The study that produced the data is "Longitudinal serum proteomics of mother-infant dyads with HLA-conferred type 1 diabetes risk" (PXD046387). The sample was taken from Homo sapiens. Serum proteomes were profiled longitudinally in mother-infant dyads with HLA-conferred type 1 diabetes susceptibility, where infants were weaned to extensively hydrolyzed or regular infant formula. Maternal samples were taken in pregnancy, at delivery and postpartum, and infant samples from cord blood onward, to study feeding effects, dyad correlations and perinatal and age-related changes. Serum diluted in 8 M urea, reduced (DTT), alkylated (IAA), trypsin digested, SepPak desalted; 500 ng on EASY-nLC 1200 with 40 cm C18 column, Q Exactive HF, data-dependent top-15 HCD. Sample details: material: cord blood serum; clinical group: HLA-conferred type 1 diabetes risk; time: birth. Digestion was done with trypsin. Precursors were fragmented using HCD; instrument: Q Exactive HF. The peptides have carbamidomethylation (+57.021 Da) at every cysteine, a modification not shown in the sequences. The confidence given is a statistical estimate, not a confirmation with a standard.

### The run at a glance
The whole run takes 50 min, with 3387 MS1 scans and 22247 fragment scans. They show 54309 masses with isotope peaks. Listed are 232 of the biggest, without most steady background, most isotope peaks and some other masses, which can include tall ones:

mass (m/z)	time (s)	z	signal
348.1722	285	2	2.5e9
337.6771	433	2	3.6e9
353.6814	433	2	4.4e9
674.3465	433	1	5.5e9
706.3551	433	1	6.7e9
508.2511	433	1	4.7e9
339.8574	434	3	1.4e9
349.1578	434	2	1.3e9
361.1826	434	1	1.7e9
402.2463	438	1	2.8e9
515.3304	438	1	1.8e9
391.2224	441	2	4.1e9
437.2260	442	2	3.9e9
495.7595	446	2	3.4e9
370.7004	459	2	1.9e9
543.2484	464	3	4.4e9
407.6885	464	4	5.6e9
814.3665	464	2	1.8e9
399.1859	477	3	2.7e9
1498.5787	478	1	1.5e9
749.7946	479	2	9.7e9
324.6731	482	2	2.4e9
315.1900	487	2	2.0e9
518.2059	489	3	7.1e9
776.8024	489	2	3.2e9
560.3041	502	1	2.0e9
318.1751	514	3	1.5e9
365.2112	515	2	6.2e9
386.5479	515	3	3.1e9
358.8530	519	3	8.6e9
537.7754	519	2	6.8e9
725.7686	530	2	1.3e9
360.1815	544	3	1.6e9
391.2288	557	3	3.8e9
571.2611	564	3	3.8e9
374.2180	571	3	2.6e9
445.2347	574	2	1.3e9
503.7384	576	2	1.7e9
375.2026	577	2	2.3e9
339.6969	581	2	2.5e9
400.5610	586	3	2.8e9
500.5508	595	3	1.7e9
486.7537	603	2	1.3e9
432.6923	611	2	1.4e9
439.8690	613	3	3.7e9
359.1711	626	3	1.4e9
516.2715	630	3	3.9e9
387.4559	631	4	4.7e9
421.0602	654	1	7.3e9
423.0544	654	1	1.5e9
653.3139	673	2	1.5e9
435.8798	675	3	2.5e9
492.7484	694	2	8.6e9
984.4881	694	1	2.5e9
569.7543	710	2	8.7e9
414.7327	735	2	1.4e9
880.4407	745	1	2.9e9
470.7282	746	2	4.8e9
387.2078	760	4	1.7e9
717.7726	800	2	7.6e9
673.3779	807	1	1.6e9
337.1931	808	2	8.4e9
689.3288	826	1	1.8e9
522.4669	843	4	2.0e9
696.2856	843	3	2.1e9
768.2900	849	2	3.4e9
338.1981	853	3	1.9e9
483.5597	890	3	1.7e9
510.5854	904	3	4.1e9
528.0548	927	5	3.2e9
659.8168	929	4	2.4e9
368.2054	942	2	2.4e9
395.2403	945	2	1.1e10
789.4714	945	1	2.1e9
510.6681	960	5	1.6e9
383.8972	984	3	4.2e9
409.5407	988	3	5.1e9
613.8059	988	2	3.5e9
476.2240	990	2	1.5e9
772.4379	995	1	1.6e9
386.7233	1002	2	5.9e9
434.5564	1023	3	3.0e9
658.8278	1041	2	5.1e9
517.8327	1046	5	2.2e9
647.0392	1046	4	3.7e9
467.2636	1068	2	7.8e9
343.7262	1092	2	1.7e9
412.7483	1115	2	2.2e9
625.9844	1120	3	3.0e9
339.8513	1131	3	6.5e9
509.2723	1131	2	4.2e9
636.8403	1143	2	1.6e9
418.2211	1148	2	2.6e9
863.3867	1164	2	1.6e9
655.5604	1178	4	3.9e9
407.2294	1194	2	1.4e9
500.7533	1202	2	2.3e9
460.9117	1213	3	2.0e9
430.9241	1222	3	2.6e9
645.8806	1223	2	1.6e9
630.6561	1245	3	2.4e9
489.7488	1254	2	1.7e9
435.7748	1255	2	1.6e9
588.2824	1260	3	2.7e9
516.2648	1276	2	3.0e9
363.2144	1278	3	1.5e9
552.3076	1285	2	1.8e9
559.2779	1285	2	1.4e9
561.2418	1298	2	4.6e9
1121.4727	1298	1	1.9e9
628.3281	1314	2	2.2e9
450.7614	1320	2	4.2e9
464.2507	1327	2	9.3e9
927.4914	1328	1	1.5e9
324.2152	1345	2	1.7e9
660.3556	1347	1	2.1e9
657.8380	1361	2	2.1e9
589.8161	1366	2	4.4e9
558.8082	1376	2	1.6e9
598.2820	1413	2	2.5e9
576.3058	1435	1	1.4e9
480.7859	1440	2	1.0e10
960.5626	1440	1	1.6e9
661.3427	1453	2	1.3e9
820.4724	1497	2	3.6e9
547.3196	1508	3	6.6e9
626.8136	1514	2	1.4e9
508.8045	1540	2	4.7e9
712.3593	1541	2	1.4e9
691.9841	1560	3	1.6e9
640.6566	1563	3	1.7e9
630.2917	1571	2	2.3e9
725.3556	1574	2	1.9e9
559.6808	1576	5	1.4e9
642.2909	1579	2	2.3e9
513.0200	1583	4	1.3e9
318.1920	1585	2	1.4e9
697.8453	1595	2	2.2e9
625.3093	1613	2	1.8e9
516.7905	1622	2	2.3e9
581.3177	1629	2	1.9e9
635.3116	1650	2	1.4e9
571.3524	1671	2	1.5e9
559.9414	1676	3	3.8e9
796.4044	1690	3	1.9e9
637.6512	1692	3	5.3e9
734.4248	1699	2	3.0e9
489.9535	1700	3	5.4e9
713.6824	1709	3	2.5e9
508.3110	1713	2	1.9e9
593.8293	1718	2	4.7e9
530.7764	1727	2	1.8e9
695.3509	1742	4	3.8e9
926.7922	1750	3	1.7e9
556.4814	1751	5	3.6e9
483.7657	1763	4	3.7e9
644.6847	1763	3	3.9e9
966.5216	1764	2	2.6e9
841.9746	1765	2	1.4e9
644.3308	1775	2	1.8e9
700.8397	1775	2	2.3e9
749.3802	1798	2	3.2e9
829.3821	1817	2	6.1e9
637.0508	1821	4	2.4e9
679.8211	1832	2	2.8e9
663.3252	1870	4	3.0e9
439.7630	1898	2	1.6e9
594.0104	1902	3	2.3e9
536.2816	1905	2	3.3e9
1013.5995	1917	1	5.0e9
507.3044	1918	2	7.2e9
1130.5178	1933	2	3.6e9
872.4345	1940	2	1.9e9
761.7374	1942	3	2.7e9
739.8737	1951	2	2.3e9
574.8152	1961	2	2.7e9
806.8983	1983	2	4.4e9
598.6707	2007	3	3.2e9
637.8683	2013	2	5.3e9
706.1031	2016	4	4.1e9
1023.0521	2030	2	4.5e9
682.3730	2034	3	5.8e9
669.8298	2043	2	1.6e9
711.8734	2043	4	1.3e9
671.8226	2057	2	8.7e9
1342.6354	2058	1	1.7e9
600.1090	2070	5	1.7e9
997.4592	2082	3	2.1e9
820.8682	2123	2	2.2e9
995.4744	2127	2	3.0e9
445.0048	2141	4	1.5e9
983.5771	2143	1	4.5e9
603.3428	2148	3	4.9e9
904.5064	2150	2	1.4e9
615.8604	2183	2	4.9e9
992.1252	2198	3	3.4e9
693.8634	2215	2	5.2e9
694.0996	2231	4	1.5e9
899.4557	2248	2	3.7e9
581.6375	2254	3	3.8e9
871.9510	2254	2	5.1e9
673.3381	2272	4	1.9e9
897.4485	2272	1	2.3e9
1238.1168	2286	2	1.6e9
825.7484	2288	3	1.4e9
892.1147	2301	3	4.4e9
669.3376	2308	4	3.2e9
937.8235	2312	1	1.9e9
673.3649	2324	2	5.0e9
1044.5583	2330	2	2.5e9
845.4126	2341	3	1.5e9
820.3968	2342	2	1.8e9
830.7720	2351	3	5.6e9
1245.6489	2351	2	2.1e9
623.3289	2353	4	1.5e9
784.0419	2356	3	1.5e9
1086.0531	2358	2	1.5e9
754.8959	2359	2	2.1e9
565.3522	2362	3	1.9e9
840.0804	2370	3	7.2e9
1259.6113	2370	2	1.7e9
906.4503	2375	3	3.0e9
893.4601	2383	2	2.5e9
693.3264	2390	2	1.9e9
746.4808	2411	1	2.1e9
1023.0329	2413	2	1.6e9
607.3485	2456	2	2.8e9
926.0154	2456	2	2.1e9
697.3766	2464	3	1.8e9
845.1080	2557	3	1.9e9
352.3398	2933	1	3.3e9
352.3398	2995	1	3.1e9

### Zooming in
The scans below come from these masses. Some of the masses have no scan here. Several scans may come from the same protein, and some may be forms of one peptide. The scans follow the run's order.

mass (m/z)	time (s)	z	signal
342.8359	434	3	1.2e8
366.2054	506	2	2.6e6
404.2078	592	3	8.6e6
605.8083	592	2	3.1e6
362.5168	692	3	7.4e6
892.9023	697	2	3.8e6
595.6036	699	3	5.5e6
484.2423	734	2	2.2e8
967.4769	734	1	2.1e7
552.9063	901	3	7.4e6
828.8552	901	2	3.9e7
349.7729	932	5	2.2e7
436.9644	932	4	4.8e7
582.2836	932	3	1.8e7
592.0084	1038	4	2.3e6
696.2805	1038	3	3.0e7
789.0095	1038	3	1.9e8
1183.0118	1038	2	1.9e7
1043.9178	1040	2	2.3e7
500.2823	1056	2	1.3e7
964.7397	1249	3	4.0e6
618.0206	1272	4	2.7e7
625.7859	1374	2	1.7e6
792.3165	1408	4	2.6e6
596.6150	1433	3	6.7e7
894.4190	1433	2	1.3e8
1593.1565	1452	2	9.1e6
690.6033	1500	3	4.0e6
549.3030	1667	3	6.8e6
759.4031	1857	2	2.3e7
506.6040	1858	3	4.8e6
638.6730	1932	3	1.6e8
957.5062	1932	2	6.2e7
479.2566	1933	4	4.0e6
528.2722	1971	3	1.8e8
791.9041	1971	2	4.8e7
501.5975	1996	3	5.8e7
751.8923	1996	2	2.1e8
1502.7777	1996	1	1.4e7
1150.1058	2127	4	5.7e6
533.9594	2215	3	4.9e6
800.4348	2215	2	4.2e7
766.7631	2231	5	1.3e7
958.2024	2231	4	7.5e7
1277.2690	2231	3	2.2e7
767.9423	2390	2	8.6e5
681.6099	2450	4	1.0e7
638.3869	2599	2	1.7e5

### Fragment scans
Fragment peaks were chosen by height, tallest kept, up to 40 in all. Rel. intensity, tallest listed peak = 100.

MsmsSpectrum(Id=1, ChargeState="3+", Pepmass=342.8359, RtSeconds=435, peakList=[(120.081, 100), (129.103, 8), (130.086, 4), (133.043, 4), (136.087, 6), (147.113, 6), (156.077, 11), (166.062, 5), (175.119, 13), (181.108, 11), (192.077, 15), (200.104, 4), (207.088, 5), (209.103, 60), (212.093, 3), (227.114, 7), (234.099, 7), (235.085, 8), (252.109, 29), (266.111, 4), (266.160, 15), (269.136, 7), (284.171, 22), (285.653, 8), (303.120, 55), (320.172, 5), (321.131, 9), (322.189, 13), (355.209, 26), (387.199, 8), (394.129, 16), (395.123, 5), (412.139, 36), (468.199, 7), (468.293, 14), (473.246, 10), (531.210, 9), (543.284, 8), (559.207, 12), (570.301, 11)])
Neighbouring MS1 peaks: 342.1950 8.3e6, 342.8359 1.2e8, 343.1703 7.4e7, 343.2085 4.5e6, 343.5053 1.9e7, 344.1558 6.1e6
Labelled peaks: 147.113 y1 +K; 284.171 y2 +H; 355.209 y3 +A; 468.293 y4 +L; 252.109 b2 +HN; 412.139 b3 +C; 559.207 b4 +F; 129.103 y1-18; 130.086 y1-17; 266.160 y2-18; 234.099 b2-18; 235.085 b2-17; 394.129 b3-18; 531.210 a4; 181.108 int AH-28; 209.103 int AH; 322.189 int LAH; 120.081 immonium F; 133.043 immonium C(cam)
Candidate: HNCFLAHK
Confidence: 99%

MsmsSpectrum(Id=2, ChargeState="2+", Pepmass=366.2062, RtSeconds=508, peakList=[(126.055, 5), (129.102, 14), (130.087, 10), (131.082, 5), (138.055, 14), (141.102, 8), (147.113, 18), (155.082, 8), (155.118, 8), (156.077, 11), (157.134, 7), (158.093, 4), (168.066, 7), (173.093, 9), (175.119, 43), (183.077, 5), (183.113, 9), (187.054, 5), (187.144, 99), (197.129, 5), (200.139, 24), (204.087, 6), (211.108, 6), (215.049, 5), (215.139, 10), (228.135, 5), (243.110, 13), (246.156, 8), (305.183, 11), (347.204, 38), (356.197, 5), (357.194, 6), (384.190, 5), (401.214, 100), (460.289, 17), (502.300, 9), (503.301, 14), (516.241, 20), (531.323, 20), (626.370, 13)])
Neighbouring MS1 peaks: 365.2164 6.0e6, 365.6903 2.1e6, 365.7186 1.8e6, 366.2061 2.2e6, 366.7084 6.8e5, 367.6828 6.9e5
Labelled peaks: 175.119 y1 +R; 246.156 y2 +A; 347.204 y3 +T; 460.289 y4 +L; 531.323 y5 +A; 158.093 y1-17; 183.077 b2-18; 173.093 a2
Candidate: EAALTAR
Confidence: 95%

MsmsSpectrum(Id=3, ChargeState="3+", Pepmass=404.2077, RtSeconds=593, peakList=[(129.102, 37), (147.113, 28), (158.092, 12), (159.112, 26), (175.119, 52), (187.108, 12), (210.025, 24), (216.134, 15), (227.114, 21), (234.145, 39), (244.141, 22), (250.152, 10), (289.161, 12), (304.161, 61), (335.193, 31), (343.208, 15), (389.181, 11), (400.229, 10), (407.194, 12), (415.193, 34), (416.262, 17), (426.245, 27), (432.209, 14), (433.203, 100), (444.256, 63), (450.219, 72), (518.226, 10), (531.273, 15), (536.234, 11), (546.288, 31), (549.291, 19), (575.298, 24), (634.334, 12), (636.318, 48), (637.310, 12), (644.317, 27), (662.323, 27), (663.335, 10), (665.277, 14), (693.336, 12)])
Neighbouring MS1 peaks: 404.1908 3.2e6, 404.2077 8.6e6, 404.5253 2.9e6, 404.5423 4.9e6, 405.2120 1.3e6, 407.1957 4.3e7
Labelled peaks: 147.113 y1 +K; 234.145 y2 +S; 335.193 y3 +T; 450.219 y4 +D; 549.291 y5 +V; 636.318 y6 +S; 244.141 b2 +SR; 343.208 b3 +V; 444.256 b4 +T; 575.298 b5 +M; 662.323 b6 +S; 129.102 y1-18; 216.134 y2-18; 432.209 y4-18; 531.273 y5-18; 227.114 b2-17; 426.245 b4-18; 644.317 b6-18; 416.262 a4; 634.334 a6; 159.112 int SV-28; 187.108 int SV
Candidate: SRVTMSVDTSK
Confidence: 99%
Probably co-isolated: KYDEELEER/3 at m/z 404.19, with 175.119 y1; 304.161 y2; 407.194 b3; 433.203 y3; 536.234 b4; 546.288 y4; 665.277 b5

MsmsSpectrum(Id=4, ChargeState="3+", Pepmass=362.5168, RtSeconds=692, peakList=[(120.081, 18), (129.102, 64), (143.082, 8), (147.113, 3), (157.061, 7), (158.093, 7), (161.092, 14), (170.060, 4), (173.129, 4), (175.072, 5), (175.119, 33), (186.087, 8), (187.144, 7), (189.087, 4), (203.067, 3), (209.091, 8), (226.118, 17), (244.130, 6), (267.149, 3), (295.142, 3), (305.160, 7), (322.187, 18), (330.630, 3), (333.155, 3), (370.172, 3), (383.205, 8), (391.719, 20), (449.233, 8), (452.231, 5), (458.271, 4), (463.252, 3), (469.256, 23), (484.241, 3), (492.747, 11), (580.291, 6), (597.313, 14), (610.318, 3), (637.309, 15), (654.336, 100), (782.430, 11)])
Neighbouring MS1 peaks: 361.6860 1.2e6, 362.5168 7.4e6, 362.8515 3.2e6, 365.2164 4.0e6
Labelled peaks: 175.119 y1 +R; 322.187 y2 +F; 469.256 y3 +F; 597.313 y4 +Q; 654.336 y5 +G; 782.430 y6 +K; 391.719 y6(2+); 449.233 y7(2+) +D; 492.747 y8(2+) +S; 189.087 b2 +TS; 158.093 y1-17; 305.160 y2-17; 452.231 y3-17; 580.291 y4-17; 637.309 y5-17; 383.205 y6-17(2+); 161.092 a2; 175.072 int SD-28; 186.087 int GQ; 203.067 int SD; 244.130 int DK; 267.149 int FF-28; 295.142 int FF; 333.155 int GQF; 120.081 immonium F
Candidate: TSDKGQFFR
Confidence: 99%

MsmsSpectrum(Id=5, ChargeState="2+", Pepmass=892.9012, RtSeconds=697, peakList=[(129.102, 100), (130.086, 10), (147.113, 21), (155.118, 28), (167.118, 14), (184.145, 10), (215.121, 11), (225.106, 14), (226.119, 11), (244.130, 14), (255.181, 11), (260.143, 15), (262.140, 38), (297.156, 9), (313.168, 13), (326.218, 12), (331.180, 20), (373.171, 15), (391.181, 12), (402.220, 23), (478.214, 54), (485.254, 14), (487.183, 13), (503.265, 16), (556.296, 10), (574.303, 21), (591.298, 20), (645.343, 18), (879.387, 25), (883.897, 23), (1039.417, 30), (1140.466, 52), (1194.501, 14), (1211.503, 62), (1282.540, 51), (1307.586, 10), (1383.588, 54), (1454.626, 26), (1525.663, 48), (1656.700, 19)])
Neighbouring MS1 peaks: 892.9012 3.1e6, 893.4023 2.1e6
Labelled peaks: 147.113 y1 +K; 262.140 y2 +D; 391.181 y3 +E; 478.214 y4 +S; 591.298 y5 +L; 879.387 y7 +CQ; 1039.417 y8 +C; 1140.466 y9 +T; 1211.503 y10 +A; 1282.540 y11 +A; 1383.588 y12 +T; 1454.626 y13 +A; 1525.663 y14 +A; 1656.700 y15 +M; 260.143 b2 +KM; 331.180 b3 +A; 402.220 b4 +A; 503.265 b5 +T; 574.303 b6 +A; 645.343 b7 +A; 1194.501 b11; 1307.586 b12 +L; 129.102 y1-18; 130.086 y1-17; 244.130 y2-18; 373.171 y3-18; 313.168 b3-18; 485.254 b5-18; 556.296 b6-18; 883.897 precursor-18(2+)
Candidate: KMAATAATCCQLSEDK
Confidence: 99%

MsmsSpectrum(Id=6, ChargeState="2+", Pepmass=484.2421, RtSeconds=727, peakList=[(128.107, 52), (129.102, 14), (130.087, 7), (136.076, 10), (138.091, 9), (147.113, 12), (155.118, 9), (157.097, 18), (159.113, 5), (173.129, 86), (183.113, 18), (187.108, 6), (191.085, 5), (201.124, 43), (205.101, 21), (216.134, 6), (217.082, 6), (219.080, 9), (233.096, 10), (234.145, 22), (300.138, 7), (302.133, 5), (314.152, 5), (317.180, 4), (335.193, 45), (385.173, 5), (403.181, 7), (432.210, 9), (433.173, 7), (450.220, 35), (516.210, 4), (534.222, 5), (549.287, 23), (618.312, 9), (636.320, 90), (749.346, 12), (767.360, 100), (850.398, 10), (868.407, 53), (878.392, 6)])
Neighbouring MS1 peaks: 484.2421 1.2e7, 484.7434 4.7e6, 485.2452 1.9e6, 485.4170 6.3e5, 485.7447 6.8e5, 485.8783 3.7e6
Relative to scan 3, the neutral mass is about 243.13 Da lighter. Shared peaks include scan 3's y1, y2, y3, y4, y5 and y6. Moved by the same mass: scan 3's b4 to 201.124 (b2 here).
Labelled peaks: 147.113 y1 +K; 234.145 y2 +S; 335.193 y3 +T; 450.220 y4 +D; 549.287 y5 +V; 636.320 y6 +S; 767.360 y7 +M; 868.407 y8 +T; 201.124 b2 +VT; 129.102 y1-18; 130.087 y1-17; 216.134 y2-18; 317.180 y3-18; 432.210 y4-18; 618.312 y6-18; 749.346 y7-18; 850.398 y8-18; 183.113 b2-18; 314.152 b3-18; 173.129 a2; 159.113 int SV-28; 187.108 int SV; 191.085 int MS-28; 205.101 int TM-28; 217.082 int DT; 219.080 int MS; 233.096 int TM; 302.133 int SVD; 403.181 int SVDT; 433.173 int MSVD
Candidate: VTMSVDTSK
Confidence: 99%

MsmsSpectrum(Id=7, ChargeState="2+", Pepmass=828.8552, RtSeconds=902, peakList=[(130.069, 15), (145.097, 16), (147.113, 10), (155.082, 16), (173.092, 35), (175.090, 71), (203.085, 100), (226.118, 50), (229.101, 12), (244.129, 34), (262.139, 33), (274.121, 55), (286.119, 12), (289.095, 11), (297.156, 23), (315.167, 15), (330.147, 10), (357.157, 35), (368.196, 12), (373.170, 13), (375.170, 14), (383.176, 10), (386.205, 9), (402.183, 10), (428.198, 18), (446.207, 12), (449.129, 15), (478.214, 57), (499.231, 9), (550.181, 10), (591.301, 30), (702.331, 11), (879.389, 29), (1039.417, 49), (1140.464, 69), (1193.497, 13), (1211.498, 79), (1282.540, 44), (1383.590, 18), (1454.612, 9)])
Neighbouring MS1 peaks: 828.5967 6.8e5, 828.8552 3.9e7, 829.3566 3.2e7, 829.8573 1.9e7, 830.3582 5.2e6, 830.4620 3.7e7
Relative to scan 5, the neutral mass is about 128.09 Da lighter. The peaks in common include scan 5's y5, y7, y8, y9, y10, y11, y12 and y13. Shifted by that mass: that scan's b3 to 203.085 (b2 here), b4 to 274.121 (b3 here), b5 to 375.170 (b4 here), b6 to 446.207 (b5 here).
Labelled peaks: 147.113 y1 +K; 262.139 y2 +D; 478.214 y4 +SE; 591.301 y5 +L; 879.389 y7 +CQ; 1039.417 y8 +C; 1140.464 y9 +T; 1211.498 y10 +A; 1282.540 y11 +A; 1383.590 y12 +T; 1454.612 y13 +A; 203.085 b2 +MA; 274.121 b3 +A; 375.170 b4 +T; 446.207 b5 +A; 244.129 y2-18; 373.170 y3-18; 702.331 y6-17; 1193.497 y10-18; 357.157 b4-18; 428.198 b5-18; 499.231 b6-18; 175.090 a2; 145.097 int AT-28; 155.082 int AT-18; 173.092 int AT; 289.095 int CQ; 315.167 int AATA; 402.183 int CQL; 449.129 int CCQ
Candidate: MAATAATCCQLSEDK
Confidence: 99%

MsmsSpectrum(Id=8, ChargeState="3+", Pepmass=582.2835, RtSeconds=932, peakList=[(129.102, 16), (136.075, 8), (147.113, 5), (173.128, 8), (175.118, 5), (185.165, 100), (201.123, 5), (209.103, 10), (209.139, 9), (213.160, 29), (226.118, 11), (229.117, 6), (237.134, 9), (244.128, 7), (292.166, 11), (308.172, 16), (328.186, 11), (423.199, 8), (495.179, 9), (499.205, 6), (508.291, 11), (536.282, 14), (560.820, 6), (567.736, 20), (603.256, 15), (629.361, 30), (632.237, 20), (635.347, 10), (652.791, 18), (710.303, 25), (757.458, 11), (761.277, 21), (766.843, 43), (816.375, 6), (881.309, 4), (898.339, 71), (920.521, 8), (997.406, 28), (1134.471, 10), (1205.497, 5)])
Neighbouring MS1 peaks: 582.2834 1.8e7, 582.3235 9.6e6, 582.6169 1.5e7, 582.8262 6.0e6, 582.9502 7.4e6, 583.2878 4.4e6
Labelled peaks: 175.118 y1 +R; 495.179 y3 +CC; 632.237 y4 +H; 761.277 y5 +E; 898.339 y6 +H; 997.406 y7 +V; 499.205 y7(2+); 1134.471 y8 +H; 567.736 y8(2+); 1205.497 y9 +A; 603.256 y9(2+); 652.791 y10(2+) +V; 710.303 y11(2+) +D; 766.843 y12(2+) +L; 816.375 y13(2+) +V; 213.160 b2 +LV; 881.309 y6-17; 185.165 a2; 201.123 int LD-28; 209.103 int AH; 209.139 int HV-28; 229.117 int LD; 237.134 int HV; 308.172 int VAH; 328.186 int VLD; 423.199 int DVAH
Candidate: LVLDVAHVHEHCCR
Confidence: 99%

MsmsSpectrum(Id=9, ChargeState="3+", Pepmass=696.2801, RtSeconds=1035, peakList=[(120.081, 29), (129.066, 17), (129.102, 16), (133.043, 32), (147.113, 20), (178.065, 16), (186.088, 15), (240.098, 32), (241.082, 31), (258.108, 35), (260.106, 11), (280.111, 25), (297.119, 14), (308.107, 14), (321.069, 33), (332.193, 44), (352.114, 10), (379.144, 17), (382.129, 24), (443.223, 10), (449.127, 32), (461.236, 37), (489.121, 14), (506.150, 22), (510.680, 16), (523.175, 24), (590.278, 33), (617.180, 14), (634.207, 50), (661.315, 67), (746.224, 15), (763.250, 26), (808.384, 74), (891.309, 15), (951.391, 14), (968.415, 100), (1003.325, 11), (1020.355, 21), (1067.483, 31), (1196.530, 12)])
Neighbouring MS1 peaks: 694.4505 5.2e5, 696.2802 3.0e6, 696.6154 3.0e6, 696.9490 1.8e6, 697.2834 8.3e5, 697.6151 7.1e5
Labelled peaks: 147.113 y1 +K; 332.193 y3 +GQ; 461.236 y4 +E; 590.278 y5 +E; 661.315 y6 +A; 808.384 y7 +F; 968.415 y8 +C; 1067.483 y9 +V; 1196.530 y10 +E; 321.069 b2 +CC; 449.127 b3 +Q; 506.150 b4 +G; 634.207 b5 +Q; 763.250 b6 +E; 891.309 b7 +Q; 1020.355 b8 +E; 129.102 y1-18; 443.223 y4-18; 951.391 y8-17; 489.121 b4-17; 617.180 b5-17; 746.224 b6-17; 1003.325 b8-17; 133.043 a1; 186.088 int QG; 240.098 int QE-18; 258.108 int QE; 260.106 int VC; 280.111 int CF-28; 308.107 int CF; 379.144 int CFA; 120.081 immonium F
Candidate: CCQGQEQEVCFAEEGQK
Confidence: 99%

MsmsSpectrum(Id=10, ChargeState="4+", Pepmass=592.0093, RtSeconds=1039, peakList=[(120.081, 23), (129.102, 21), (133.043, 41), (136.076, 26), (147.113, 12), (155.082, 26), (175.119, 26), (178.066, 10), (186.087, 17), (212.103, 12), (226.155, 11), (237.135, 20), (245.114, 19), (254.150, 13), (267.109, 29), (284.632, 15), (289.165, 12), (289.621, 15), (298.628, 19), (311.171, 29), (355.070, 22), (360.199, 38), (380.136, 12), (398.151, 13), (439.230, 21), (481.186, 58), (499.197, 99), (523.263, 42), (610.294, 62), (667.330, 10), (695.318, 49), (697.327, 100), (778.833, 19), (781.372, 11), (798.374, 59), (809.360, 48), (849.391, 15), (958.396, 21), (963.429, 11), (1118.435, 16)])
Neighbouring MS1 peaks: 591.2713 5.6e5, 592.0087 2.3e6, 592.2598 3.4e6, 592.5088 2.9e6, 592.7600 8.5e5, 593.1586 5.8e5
Labelled peaks: 175.119 y1 +R; 289.165 y2 +N; 360.199 y3 +A; 523.263 y4 +Y; 610.294 y5 +S; 697.327 y6 +S; 798.374 y7 +T; 958.396 y8 +C; 1118.435 y9 +C; 778.833 y14(2+); 267.109 b2 +HE; 398.151 b3 +M; 499.197 b4 +T; 298.628 b5(2+) +P; 695.318 b6 +V; 809.360 b7 +N; 963.429 b9 +PG; 380.136 b3-18; 481.186 b4-18; 289.621 b5-18(2+); 781.372 a7; 155.082 int PG; 186.087 int GQ; 212.103 int NP; 254.150 int PGV; 311.171 int PVN; 439.230 int PGVGQ; 133.043 immonium C(cam); 136.076 immonium Y
Candidate: HEMTPVNPGVGQCCTSSYANR
Confidence: 99%

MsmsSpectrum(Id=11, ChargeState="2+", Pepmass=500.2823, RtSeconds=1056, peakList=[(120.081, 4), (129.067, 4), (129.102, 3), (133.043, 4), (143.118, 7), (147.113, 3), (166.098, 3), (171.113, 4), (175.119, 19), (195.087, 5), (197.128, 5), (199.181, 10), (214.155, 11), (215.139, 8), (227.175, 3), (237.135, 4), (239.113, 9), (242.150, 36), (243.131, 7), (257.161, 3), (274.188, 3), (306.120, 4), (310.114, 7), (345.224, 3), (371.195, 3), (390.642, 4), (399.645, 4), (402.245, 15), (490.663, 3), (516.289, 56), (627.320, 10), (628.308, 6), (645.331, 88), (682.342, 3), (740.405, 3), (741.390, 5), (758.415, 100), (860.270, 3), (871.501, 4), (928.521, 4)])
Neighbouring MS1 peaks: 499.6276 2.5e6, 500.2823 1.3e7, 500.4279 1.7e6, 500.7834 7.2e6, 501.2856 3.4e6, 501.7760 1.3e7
Labelled peaks: 175.119 y1 +R; 274.188 y2 +V; 345.224 y3 +A; 402.245 y4 +G; 516.289 y5 +N; 645.331 y6 +E; 758.415 y7 +L; 871.501 y8 +I; 928.521 y9 +G; 129.067 b2 +AG; 242.150 b3 +I; 257.161 y2-17; 627.320 y6-18; 628.308 y6-17; 740.405 y7-18; 741.390 y7-17; 371.195 y7-17(2+); 214.155 a3; 143.118 int GI-28; 171.113 int GI; 199.181 int IL-28; 227.175 int IL
Candidate: AGILENGAVR
Confidence: 99%

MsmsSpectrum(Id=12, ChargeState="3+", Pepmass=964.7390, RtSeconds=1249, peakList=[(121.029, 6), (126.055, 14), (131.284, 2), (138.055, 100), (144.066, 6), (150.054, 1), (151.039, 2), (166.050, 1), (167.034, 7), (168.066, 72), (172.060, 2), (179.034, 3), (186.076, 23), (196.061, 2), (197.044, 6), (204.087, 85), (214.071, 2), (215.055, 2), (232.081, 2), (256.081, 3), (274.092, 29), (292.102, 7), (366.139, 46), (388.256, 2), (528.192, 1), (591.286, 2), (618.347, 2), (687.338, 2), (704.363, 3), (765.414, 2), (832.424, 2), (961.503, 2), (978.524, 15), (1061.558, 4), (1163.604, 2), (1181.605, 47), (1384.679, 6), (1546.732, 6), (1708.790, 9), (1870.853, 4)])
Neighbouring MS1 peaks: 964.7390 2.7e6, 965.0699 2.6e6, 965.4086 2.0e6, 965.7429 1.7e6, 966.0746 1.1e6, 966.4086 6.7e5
Labelled peaks: 388.256 y3 +IQK; 618.347 y5 +TE; 765.414 y6 +F; 591.286 b5; 704.363 b6 +I; 832.424 b7 +Q; 687.338 b6-17; 138.055 ox HexNAc fragment; 144.066 ox HexNAc fragment; 168.066 ox HexNAc-2H2O; 186.076 ox HexNAc-H2O; 204.087 ox HexNAc; 274.092 ox NeuAc-H2O; 292.102 ox NeuAc; 366.139 ox HexHexNAc; 528.192 ox Hex2HexNAc; 978.524 Y0; 1181.605 Y1; 1384.679 Y2; 1546.732 Y3; 1708.790 Y4; 1870.853 Y5
Candidate: VN(+1913.68)FTEIQK
Confidence: 90%

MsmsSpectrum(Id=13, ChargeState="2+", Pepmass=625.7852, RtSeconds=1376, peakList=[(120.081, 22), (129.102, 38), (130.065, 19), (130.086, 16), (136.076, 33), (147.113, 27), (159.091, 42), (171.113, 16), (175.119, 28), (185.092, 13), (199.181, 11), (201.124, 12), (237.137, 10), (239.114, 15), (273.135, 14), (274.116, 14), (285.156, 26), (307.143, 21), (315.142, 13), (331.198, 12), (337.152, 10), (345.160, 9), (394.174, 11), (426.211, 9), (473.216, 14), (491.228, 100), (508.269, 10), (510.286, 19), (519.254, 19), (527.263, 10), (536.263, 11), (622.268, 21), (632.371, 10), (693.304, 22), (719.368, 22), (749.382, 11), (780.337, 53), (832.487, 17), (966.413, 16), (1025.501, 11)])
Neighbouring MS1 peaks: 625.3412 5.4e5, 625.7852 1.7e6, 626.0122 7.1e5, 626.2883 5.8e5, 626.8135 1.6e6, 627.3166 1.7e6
Labelled peaks: 147.113 y1 +K; 307.143 y2 +C; 394.174 y3 +S; 491.228 y4 +P; 622.268 y5 +M; 693.304 y6 +A; 780.337 y7 +S; 966.413 y8 +W; 171.113 b2 +LG; 285.156 b3 +N; 129.102 y1-18; 130.086 y1-17; 473.216 y4-18; 185.092 int PS; 274.116 int WS; 159.091 immonium W
Candidate: LGNWSAMPSCK
Confidence: 99%

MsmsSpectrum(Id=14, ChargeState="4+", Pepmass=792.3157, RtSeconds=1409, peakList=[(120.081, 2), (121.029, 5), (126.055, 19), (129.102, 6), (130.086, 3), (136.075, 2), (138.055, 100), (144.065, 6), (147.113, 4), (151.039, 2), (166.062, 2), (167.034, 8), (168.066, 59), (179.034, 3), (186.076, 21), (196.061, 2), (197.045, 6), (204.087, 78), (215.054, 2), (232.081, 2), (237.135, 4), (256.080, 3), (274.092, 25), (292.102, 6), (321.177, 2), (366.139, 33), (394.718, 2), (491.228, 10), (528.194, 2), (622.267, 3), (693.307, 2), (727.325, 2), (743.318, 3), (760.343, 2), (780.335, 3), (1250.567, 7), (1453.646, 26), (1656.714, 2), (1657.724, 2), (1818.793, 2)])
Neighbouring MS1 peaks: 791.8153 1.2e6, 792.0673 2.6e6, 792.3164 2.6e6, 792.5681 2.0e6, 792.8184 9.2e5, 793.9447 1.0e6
Labelled peaks: 147.113 y1 +K; 491.228 y4 +PSC; 622.267 y5 +M; 693.307 y6 +A; 780.335 y7 +S; 760.343 b7; 129.102 y1-18; 130.086 y1-17; 743.318 b7-17; 138.055 ox HexNAc fragment; 144.065 ox HexNAc fragment; 168.066 ox HexNAc-2H2O; 186.076 ox HexNAc-H2O; 204.087 ox HexNAc; 274.092 ox NeuAc-H2O; 292.102 ox NeuAc; 366.139 ox HexHexNAc; 528.194 ox Hex2HexNAc; 727.325 Y1(2+); 1250.567 Y0; 1453.646 Y1; 1656.714 Y2; 1657.724 Y2 M+1
Candidate: LGN(+1913.68)WSAMPSCK picked at isotope +2
Confidence: 90%

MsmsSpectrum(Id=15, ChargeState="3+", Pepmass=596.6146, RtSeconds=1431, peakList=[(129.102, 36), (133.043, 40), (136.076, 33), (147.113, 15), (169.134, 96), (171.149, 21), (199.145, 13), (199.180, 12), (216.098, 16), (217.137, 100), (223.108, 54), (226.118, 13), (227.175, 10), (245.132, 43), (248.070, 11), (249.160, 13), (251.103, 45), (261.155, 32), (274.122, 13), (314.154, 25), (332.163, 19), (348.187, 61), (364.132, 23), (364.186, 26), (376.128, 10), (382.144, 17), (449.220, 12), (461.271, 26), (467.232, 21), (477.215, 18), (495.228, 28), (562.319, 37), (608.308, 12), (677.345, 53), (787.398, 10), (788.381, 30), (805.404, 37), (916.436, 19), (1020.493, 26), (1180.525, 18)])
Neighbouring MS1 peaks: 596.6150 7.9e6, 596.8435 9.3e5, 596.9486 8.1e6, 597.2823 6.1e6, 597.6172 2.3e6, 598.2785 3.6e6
Labelled peaks: 147.113 y1 +K; 261.155 y2 +N; 348.187 y3 +S; 461.271 y4 +L; 562.319 y5 +T; 677.345 y6 +D; 805.404 y7 +Q; 467.232 y8(2+) +Q; 1020.493 y9 +S; 1180.525 y10 +C; 245.132 b2 +IM; 332.163 b3 +S; 495.228 b4 +Y; 608.308 b5 +I; 129.102 y1-18; 787.398 y7-18; 788.381 y7-17; 916.436 y8-17; 314.154 b3-18; 477.215 b4-18; 217.137 a2; 216.098 int SQ; 223.108 int SY-28; 248.070 int CS; 251.103 int SY; 274.122 int IC; 364.132 int MSY-18; 364.186 int SYI; 376.128 int CSQ; 382.144 int MSY; 133.043 immonium C(cam); 136.076 immonium Y
Candidate: IMSYICSQQDTLSNK
Confidence: 99%

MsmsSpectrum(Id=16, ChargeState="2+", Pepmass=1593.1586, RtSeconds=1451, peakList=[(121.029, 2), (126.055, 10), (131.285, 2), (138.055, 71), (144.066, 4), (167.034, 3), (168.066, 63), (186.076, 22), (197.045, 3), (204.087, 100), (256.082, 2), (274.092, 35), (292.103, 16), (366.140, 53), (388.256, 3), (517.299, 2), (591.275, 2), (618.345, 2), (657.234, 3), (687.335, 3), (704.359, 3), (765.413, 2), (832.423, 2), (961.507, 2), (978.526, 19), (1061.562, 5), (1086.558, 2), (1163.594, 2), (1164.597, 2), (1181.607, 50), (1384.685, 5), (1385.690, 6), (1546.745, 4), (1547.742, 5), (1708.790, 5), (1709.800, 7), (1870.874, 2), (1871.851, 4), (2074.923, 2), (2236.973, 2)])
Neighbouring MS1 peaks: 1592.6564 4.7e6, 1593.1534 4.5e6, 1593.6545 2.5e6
Labelled peaks: 388.256 y3 +IQK; 517.299 y4 +E; 618.345 y5 +T; 765.413 y6 +F; 591.275 b5; 704.359 b6 +I; 832.423 b7 +Q; 687.335 b6-17; 138.055 ox HexNAc fragment; 144.066 ox HexNAc fragment; 168.066 ox HexNAc-2H2O; 186.076 ox HexNAc-H2O; 204.087 ox HexNAc; 274.092 ox NeuAc-H2O; 292.103 ox NeuAc; 366.140 ox HexHexNAc; 657.234 ox HexHexNAcNeuAc; 978.526 Y0; 1181.607 Y1; 1384.685 Y2; 1546.745 Y3; 1708.790 Y4; 1385.690 Y2 M+1; 1547.742 Y3 M+1; 1709.800 Y4 M+1
Candidate: VN(+2204.77)FTEIQK picked at isotope +2
Confidence: 90%

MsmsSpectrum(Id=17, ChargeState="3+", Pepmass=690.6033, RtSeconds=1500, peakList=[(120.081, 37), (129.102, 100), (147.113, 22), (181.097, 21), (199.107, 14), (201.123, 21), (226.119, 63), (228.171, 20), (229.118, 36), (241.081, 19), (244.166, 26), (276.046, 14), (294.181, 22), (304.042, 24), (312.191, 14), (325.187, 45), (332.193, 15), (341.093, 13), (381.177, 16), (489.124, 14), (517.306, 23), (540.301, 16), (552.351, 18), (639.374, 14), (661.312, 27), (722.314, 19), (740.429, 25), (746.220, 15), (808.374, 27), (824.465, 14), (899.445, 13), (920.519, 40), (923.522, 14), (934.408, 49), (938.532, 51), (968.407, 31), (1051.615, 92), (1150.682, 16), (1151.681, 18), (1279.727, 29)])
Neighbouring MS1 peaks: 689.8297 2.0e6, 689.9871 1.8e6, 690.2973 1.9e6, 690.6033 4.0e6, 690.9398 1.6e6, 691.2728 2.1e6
Labelled peaks: 147.113 y1 +K; 332.193 y3 +GQ; 661.312 y6 +AEE; 808.374 y7 +F; 968.407 y8 +C; 489.124 b4; 746.220 b6 +QE; 129.102 y1-18; 120.081 immonium F
Candidate: CCQ(-17.03)GQEQEVCFAEEGQK
Confidence: 20%
Next best: CCQGQ(-17.03)EQEVCFAEEGQK, probability 15%

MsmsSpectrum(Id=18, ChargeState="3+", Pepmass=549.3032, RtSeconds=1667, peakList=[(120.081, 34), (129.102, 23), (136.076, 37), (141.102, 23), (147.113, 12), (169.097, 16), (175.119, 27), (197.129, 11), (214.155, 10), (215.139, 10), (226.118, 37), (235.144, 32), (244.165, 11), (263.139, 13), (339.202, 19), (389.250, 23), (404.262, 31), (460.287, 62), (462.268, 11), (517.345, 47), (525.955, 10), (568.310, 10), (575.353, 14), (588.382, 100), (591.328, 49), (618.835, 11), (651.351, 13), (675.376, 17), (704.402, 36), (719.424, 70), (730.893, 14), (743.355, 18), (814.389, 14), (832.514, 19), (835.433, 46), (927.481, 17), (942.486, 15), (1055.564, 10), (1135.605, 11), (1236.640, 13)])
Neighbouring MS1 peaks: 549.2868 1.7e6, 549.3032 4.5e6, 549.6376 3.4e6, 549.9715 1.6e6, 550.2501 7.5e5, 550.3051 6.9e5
Labelled peaks: 147.113 y1 +K; 404.262 y3 +TR; 517.345 y4 +I; 588.382 y5 +A; 719.424 y6 +M; 832.514 y7 +L; 1135.605 y10 +SSE; 568.310 y10(2+); 618.835 y11(2+) +T; 675.376 y12(2+) +L; 169.097 b2 +AP; 814.389 b8; 927.481 b9 +L; 129.102 y1-18; 730.893 y13-17(2+); 141.102 a2; 197.129 int LT-18; 215.139 int LT; 226.118 int PQ; 339.202 int PQL
Candidate: APQLTSSELMAITRK
Confidence: 99%

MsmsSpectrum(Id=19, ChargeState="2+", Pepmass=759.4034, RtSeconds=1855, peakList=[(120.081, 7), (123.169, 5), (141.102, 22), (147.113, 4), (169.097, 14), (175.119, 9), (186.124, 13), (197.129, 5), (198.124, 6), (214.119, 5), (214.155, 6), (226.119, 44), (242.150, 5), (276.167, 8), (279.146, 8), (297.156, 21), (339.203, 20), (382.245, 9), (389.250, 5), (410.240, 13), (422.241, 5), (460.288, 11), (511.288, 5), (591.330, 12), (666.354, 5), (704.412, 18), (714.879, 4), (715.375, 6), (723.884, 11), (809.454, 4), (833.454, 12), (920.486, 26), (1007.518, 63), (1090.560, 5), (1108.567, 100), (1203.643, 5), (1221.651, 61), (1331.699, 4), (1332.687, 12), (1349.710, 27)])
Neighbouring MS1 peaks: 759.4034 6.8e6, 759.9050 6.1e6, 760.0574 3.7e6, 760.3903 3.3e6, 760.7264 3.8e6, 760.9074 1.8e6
Against scan 18, the neutral mass is about 128.10 Da lighter. Recurring here: scan 18's b2. Moved by the same mass: scan 18's y3 to 276.167 (y2 here), y4 to 389.250 (y3 here), y5 to 460.288 (y4 here), y6 to 591.330 (y5 here), y7 to 704.412 (y6 here).
Labelled peaks: 175.119 y1 +R; 276.167 y2 +T; 389.250 y3 +I; 460.288 y4 +A; 591.330 y5 +M; 704.412 y6 +L; 833.454 y7 +E; 920.486 y8 +S; 1007.518 y9 +S; 1108.567 y10 +T; 1221.651 y11 +L; 1349.710 y12 +Q; 723.884 y13(2+) +P; 169.097 b2 +AP; 297.156 b3 +Q; 410.240 b4 +L; 511.288 b5 +T; 1090.560 y10-18; 1203.643 y11-18; 1331.699 y12-18; 1332.687 y12-17; 666.354 y12-18(2+); 714.879 y13-18(2+); 715.375 y13-17(2+); 279.146 b3-18; 141.102 a2; 382.245 a4; 198.124 int PQ-28; 214.155 int QL-28; 226.119 int PQ; 242.150 int QL; 339.203 int PQL
Candidate: APQLTSSELMAITR
Confidence: 99%

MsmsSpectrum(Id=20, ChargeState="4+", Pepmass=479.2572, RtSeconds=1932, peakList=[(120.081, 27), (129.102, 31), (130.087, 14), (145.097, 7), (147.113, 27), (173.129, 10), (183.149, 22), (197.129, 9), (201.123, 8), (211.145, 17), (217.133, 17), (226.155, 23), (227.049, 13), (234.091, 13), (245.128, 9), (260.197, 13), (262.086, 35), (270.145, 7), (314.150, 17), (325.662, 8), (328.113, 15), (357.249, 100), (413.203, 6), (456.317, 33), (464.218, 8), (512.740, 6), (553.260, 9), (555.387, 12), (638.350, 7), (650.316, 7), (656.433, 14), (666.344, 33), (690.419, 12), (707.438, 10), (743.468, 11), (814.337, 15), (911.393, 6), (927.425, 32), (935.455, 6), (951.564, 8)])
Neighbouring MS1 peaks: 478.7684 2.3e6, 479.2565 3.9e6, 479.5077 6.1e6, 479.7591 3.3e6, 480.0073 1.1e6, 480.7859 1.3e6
Labelled peaks: 147.113 y1 +K; 260.197 y2 +L; 357.249 y3 +P; 456.317 y4 +V; 555.387 y5 +V; 656.433 y6 +T; 743.468 y7 +S; 262.086 b2 +TC; 814.337 b7; 927.425 b8 +L; 464.218 b8(2+); 512.740 b9(2+) +P; 129.102 y1-18; 130.087 y1-17; 234.091 a2; 173.129 int TV-28; 183.149 int LP-28; 197.129 int VP; 201.123 int TV; 211.145 int LP; 217.133 int PF-28; 226.155 int PK; 245.128 int PF; 328.113 int PDD; 553.260 int PKPDD; 666.344 int PKPDDL; 120.081 immonium F
Candidate: TCPKPDDLPFSTVVPLK
Confidence: 99%

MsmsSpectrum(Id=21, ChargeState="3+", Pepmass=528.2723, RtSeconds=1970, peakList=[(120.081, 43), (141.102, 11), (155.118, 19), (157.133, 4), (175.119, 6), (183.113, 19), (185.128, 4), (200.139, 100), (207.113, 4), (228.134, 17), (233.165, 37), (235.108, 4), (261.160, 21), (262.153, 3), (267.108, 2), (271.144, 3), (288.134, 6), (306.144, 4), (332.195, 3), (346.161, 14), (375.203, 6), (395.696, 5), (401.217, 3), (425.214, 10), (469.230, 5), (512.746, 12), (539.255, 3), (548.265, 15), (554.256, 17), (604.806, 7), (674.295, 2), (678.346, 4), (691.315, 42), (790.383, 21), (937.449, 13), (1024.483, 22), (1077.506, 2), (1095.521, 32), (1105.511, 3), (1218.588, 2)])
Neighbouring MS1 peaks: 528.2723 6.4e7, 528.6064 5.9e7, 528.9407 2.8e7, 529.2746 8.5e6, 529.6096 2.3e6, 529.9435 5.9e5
Labelled peaks: 175.119 y1 +R; 262.153 y2 +S; 425.214 y3 +Y; 554.256 y4 +E; 691.315 y5 +H; 346.161 y5(2+); 790.383 y6 +V; 395.696 y6(2+); 937.449 y7 +F; 469.230 y7(2+); 1024.483 y8 +S; 512.746 y8(2+); 1095.521 y9 +A; 548.265 y9(2+); 604.806 y10(2+) +L; 678.346 y11(2+) +F; 228.134 b2 +NI; 375.203 b3 +F; 674.295 y5-17; 1077.506 y9-18; 539.255 y9-18(2+); 200.139 a2; 157.133 int LA-28; 185.128 int LA; 207.113 int SF-28; 233.165 int IF-28; 235.108 int SF; 261.160 int IF; 267.108 int HE; 288.134 int ASF-18; 306.144 int ASF; 332.195 int FLA; 120.081 immonium F
Candidate: NIFLASFVHEYSR
Confidence: 99%

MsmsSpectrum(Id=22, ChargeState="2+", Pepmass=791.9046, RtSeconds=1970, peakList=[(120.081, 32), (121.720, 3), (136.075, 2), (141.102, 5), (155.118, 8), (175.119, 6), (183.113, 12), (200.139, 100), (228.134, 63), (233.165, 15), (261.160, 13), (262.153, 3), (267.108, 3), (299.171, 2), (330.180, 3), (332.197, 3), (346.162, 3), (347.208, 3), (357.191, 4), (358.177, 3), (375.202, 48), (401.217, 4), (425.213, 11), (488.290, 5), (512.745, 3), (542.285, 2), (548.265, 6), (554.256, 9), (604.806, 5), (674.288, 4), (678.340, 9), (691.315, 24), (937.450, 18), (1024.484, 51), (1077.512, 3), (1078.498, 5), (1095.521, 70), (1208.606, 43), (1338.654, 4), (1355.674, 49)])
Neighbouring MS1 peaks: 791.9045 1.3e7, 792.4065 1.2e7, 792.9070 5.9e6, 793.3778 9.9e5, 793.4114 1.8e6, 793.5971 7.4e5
The same neutral mass as scan 21, in a different charge state and at about the same time. Recurring here: scan 21's y5, y7, y8, y8(2+), y9, y9(2+), y10(2+) and y11(2+).
Labelled peaks: 175.119 y1 +R; 262.153 y2 +S; 425.213 y3 +Y; 554.256 y4 +E; 691.315 y5 +H; 937.450 y7 +FV; 1024.484 y8 +S; 512.745 y8(2+); 1095.521 y9 +A; 548.265 y9(2+); 1208.606 y10 +L; 604.806 y10(2+); 1355.674 y11 +F; 678.340 y11(2+); 228.134 b2 +NI; 375.202 b3 +F; 488.290 b4 +L; 674.288 y5-17; 1077.512 y9-18; 1078.498 y9-17; 1338.654 y11-17; 357.191 b3-18; 358.177 b3-17; 200.139 a2; 347.208 a3; 233.165 int IF-28; 261.160 int IF; 267.108 int HE; 332.197 int FLA; 120.081 immonium F; 136.075 immonium Y
Candidate: NIFLASFVHEYSR
Confidence: 99%

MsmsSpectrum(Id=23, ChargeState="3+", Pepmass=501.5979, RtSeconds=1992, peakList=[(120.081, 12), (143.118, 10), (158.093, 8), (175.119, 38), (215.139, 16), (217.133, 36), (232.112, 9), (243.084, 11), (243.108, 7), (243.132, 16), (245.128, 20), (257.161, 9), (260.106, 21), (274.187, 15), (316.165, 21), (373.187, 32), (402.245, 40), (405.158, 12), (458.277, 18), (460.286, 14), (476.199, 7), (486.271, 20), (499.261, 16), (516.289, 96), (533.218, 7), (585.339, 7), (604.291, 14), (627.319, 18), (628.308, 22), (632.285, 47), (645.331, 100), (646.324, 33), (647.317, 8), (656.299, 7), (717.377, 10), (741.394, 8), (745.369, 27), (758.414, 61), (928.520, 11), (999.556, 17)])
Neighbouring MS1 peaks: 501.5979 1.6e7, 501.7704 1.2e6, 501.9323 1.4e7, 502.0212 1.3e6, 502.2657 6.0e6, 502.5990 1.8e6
Compared with scan 11, this peptide measures about 503.22 Da heavier. Recurring here: scan 11's y1, y2, y4, y5, y6, y7 and y9. Shifted by that mass: that scan's b2 to 632.285 (b6 here), b3 to 745.369 (b7 here).
Labelled peaks: 175.119 y1 +R; 274.187 y2 +V; 402.245 y4 +GA; 516.289 y5 +N; 645.331 y6 +E; 758.414 y7 +L; 928.520 y9 +GI; 999.556 y10 +A; 260.106 b2 +VC; 632.285 b6; 745.369 b7 +I; 158.093 y1-17; 257.161 y2-17; 499.261 y5-17; 627.319 y6-18; 628.308 y6-17; 741.394 y7-17; 232.112 a2; 604.291 a6; 717.377 a7; 215.139 int LE-28; 217.133 int PF-28; 243.108 int NGA; 243.132 int LE; 245.128 int PF; 316.165 int PFA; 373.187 int PFAG; 405.158 int CPF; 476.199 int CPFA; 486.271 int PFAGI; 120.081 immonium F
Candidate: VCPFAGILENGAVR
Confidence: 99%

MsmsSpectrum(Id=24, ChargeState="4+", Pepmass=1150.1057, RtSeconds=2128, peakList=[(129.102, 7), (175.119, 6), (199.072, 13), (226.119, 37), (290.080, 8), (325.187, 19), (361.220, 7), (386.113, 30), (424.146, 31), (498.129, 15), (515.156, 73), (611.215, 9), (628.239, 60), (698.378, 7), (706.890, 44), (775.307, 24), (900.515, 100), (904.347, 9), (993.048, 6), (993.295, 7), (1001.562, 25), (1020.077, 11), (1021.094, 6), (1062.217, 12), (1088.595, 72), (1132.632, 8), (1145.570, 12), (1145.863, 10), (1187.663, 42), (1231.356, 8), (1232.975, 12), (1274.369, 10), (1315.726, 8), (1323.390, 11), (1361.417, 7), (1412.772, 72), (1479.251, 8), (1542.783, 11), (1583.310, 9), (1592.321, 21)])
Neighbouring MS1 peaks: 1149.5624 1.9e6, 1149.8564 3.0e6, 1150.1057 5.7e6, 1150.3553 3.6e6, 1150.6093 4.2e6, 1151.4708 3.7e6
Labelled peaks: nothing assigned
Candidate: no peptide assigned

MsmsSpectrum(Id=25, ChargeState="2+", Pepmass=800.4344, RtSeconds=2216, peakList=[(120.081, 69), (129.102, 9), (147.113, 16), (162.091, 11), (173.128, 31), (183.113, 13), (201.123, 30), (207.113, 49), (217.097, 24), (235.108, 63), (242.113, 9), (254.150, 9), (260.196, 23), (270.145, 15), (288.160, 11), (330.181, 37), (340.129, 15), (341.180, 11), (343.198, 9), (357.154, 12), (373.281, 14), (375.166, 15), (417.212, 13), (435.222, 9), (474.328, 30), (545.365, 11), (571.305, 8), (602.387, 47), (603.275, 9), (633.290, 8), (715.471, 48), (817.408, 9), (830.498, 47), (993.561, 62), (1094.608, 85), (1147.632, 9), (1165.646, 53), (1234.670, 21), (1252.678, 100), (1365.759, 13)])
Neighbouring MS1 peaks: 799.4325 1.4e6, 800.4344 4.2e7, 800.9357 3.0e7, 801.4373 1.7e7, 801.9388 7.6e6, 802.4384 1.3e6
Labelled peaks: 147.113 y1 +K; 260.196 y2 +L; 373.281 y3 +L; 474.328 y4 +T; 545.365 y5 +A; 602.387 y6 +G; 715.471 y7 +L; 830.498 y8 +D; 993.561 y9 +Y; 1094.608 y10 +T; 1165.646 y11 +A; 1252.678 y12 +S; 1365.759 y13 +I; 235.108 b2 +FS; 435.222 b4 +IS; 129.102 y1-18; 1147.632 y11-18; 1234.670 y12-18; 217.097 b2-18; 330.181 b3-18; 417.212 b4-18; 207.113 a2; 173.128 int SI-28; 183.113 int SI-18; 201.123 int SI; 343.198 int LGAT; 120.081 immonium F
Candidate: FSISATYDLGATLLK
Confidence: 99%

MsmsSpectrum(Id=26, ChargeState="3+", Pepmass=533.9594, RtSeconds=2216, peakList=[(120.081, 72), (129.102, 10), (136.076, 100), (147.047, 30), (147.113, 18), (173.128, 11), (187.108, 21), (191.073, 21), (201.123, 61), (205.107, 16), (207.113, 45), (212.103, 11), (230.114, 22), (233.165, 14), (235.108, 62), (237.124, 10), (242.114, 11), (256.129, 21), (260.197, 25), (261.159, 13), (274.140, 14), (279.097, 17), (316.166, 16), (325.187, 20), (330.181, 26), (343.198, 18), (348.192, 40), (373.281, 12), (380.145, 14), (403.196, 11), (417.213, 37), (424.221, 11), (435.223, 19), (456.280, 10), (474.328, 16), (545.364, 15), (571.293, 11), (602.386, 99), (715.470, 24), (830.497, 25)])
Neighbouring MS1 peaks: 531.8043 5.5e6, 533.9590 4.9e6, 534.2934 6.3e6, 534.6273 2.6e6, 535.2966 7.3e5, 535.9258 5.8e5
The same neutral mass as scan 25, in a different charge state and at about the same time. Recurring here: that scan's y1, y2, y3, y4, y5, y6, y7 and y8.
Labelled peaks: 147.113 y1 +K; 260.197 y2 +L; 373.281 y3 +L; 474.328 y4 +T; 545.364 y5 +A; 602.386 y6 +G; 715.470 y7 +L; 830.497 y8 +D; 235.108 b2 +FS; 348.192 b3 +I; 435.223 b4 +S; 129.102 y1-18; 330.181 b3-18; 417.213 b4-18; 207.113 a2; 173.128 int SI-28; 201.123 int SI; 212.103 int GAT-18; 230.114 int GAT; 279.097 int YD; 343.198 int LGAT; 380.145 int TYD; 120.081 immonium F; 136.076 immonium Y
Candidate: FSISATYDLGATLLK
Confidence: 99%

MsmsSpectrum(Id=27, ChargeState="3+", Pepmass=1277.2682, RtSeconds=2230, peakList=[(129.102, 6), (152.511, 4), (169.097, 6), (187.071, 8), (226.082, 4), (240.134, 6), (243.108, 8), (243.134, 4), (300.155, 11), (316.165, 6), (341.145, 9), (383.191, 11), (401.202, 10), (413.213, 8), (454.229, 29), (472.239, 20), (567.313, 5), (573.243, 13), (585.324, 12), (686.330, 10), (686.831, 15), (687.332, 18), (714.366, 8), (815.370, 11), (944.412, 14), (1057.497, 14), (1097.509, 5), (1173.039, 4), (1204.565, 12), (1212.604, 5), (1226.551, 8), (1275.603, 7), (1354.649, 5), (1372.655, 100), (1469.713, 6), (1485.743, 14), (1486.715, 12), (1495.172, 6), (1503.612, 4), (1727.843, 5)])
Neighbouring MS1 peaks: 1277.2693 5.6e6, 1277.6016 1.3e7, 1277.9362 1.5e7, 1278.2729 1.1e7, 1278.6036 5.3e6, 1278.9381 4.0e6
Labelled peaks: 413.213 y3 +HEK; 573.243 y4 +C; 686.330 y5 +L; 815.370 y6 +E; 944.412 y7 +E; 1057.497 y8 +L; 1204.565 y9 +F; 1275.603 y10 +A; 1372.655 y11 +P; 686.831 y11(2+); 1485.743 y12 +L; 1727.843 y14 +NQ; 187.071 b2 +DA; 300.155 b3 +L; 401.202 b4 +T; 472.239 b5 +A; 585.324 b6 +I; 714.366 b7 +E; 1212.604 b12; 1469.713 b14 +EQ; 1173.039 b22(2+); 129.102 y1-18; 1354.649 y11-18; 383.191 b4-18; 454.229 b5-18; 567.313 b6-18; 169.097 int PA; 243.108 int NQ; 243.134 int IE; 316.165 int PAF; 687.332 int PAFLEE
Candidate: DALTAIEKPTGDEQSSGCLENQLPAFLEELCHEK
Confidence: 99%

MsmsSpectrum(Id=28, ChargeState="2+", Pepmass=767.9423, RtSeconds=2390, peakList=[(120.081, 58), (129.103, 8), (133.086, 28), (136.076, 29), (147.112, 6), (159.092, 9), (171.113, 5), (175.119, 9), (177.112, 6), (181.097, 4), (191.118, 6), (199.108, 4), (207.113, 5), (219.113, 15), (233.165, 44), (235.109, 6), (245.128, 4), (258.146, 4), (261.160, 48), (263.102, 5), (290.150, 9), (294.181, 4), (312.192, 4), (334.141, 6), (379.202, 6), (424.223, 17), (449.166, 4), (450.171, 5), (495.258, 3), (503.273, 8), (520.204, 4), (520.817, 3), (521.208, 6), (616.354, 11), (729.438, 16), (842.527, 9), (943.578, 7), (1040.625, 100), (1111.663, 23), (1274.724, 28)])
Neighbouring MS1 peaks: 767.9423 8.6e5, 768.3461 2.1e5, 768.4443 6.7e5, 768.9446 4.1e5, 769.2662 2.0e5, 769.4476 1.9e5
Labelled peaks: 175.119 y1 +R; 503.273 y4 +WAA; 616.354 y5 +L; 729.438 y6 +L; 842.527 y7 +I; 943.578 y8 +T; 1040.625 y9 +P; 520.817 y9(2+); 1111.663 y10 +A; 1274.724 y11 +Y; 261.160 b2 +FL; 424.223 b3 +Y; 495.258 b4 +A; 233.165 a2; 171.113 int PT-28; 181.097 int PT-18; 199.108 int PT; 207.113 int YA-28; 235.109 int YA; 294.181 int PTI-18; 312.192 int PTI; 120.081 immonium F; 136.076 immonium Y; 159.092 immonium W
Candidate: FLYAPTILLWAAR
Confidence: 99%

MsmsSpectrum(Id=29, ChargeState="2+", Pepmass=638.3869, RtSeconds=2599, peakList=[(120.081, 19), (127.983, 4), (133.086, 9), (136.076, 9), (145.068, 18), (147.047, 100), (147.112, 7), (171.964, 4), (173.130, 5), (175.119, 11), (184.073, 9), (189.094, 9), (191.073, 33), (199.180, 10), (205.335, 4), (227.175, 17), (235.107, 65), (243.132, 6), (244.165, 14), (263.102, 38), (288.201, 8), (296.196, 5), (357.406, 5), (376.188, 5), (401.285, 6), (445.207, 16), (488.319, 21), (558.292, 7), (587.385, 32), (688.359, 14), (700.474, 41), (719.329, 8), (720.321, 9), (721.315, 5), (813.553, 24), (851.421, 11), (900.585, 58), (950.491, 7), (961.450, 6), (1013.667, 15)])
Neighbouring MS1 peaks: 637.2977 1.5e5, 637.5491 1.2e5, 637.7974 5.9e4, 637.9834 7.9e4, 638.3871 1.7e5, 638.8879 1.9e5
Labelled peaks: 175.119 y1 +R; 288.201 y2 +L; 401.285 y3 +I; 488.319 y4 +S; 587.385 y5 +V; 700.474 y6 +I; 813.553 y7 +L; 900.585 y8 +S; 1013.667 y9 +L; 263.102 b2 +DF; 376.188 b3 +L; 445.207 b4-18; 558.292 b5-18; 235.107 a2; 199.180 int LI-28; 227.175 int LI; 120.081 immonium F
Candidate: DFLSLIVSILR
Confidence: 99%

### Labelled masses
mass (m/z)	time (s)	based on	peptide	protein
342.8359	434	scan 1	HNCFLAHK	AFP
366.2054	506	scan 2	EAALTAR	CD93
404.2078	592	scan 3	SRVTMSVDTSK	IGHV4-28
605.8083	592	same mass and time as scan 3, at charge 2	SRVTMSVDTSK	IGHV4-28
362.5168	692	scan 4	TSDKGQFFR	CDH5
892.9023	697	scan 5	KMAATAATCCQLSEDK	AFP
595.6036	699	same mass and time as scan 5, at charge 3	KMAATAATCCQLSEDK	AFP
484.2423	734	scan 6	VTMSVDTSK	IGHV4-28
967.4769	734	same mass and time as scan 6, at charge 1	VTMSVDTSK	IGHV4-28
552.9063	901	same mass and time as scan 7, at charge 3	MAATAATCCQLSEDK	AFP
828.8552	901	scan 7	MAATAATCCQLSEDK	AFP
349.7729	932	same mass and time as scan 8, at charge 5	LVLDVAHVHEHCCR	AFP
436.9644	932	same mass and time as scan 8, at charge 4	LVLDVAHVHEHCCR	AFP
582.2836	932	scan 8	LVLDVAHVHEHCCR	AFP
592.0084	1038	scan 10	HEMTPVNPGVGQCCTSSYANR	AFP
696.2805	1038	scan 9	CCQGQEQEVCFAEEGQK	AFP
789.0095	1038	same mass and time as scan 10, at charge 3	HEMTPVNPGVGQCCTSSYANR	AFP
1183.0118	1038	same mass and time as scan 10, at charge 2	HEMTPVNPGVGQCCTSSYANR	AFP
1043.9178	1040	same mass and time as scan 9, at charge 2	CCQGQEQEVCFAEEGQK	AFP
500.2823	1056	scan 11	AGILENGAVR	APOH
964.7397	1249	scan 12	VN(+1913.68)FTEIQK	AFP
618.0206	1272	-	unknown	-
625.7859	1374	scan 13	LGNWSAMPSCK	APOH
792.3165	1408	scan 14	LGN(+1913.68)WSAMPSCK picked at isotope +2	APOH
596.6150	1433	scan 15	IMSYICSQQDTLSNK	AFP
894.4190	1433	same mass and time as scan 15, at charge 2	IMSYICSQQDTLSNK	AFP
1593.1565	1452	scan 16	VN(+2204.77)FTEIQK picked at isotope +2	AFP
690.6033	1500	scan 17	CCQ(-17.03)GQEQEVCFAEEGQK (only a guess)	AFP, if the peptide is right
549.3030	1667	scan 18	APQLTSSELMAITRK	AFP
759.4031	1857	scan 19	APQLTSSELMAITR	AFP
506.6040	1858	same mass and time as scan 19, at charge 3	APQLTSSELMAITR	AFP
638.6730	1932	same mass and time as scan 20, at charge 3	TCPKPDDLPFSTVVPLK	APOH
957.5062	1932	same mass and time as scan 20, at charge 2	TCPKPDDLPFSTVVPLK	APOH
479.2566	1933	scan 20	TCPKPDDLPFSTVVPLK	APOH
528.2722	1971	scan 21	NIFLASFVHEYSR	AFP
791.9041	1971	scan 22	NIFLASFVHEYSR	AFP
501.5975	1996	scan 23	VCPFAGILENGAVR	APOH
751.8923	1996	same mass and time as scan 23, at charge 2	VCPFAGILENGAVR	APOH
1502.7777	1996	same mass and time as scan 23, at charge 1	VCPFAGILENGAVR	APOH
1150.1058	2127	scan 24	unknown	-
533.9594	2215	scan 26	FSISATYDLGATLLK	SERPINA7
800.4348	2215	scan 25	FSISATYDLGATLLK	SERPINA7
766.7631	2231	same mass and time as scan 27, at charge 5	DALTAIEKPTGDEQSSGCLENQLPAFLEELCHEK	AFP
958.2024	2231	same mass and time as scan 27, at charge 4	DALTAIEKPTGDEQSSGCLENQLPAFLEELCHEK	AFP
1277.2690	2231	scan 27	DALTAIEKPTGDEQSSGCLENQLPAFLEELCHEK	AFP
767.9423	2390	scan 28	FLYAPTILLWAAR	AFP
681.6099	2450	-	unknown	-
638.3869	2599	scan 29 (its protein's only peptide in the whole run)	DFLSLIVSILR	PRL (rests on one peptide)

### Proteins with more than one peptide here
- Scans 1, 5, 7, 8, 9, 10, 12, 15, 16, 18, 19, 21, 22, 27 and 28: 13 peptides of Alpha-fetoprotein (AFP, P02771). These scans cover residues 69-102, 122-129, 172-184, 250-271, 284-298, 348-360, 439-468, 488-508 and 582-598 of its 609 residues. Scan 17 may belong here too.
- Scans 3 and 6: 2 peptides of Immunoglobulin heavy variable 4-28 (IGHV4-28, A0A0C4DH34). These scans cover residues 85-95 of its 117 residues.
- Scans 11, 13, 14, 20 and 23: 4 peptides of Beta-2-glycoprotein 1 (APOH, P02749). These scans cover residues 22-38, 83-96 and 251-261 of its 345 residues.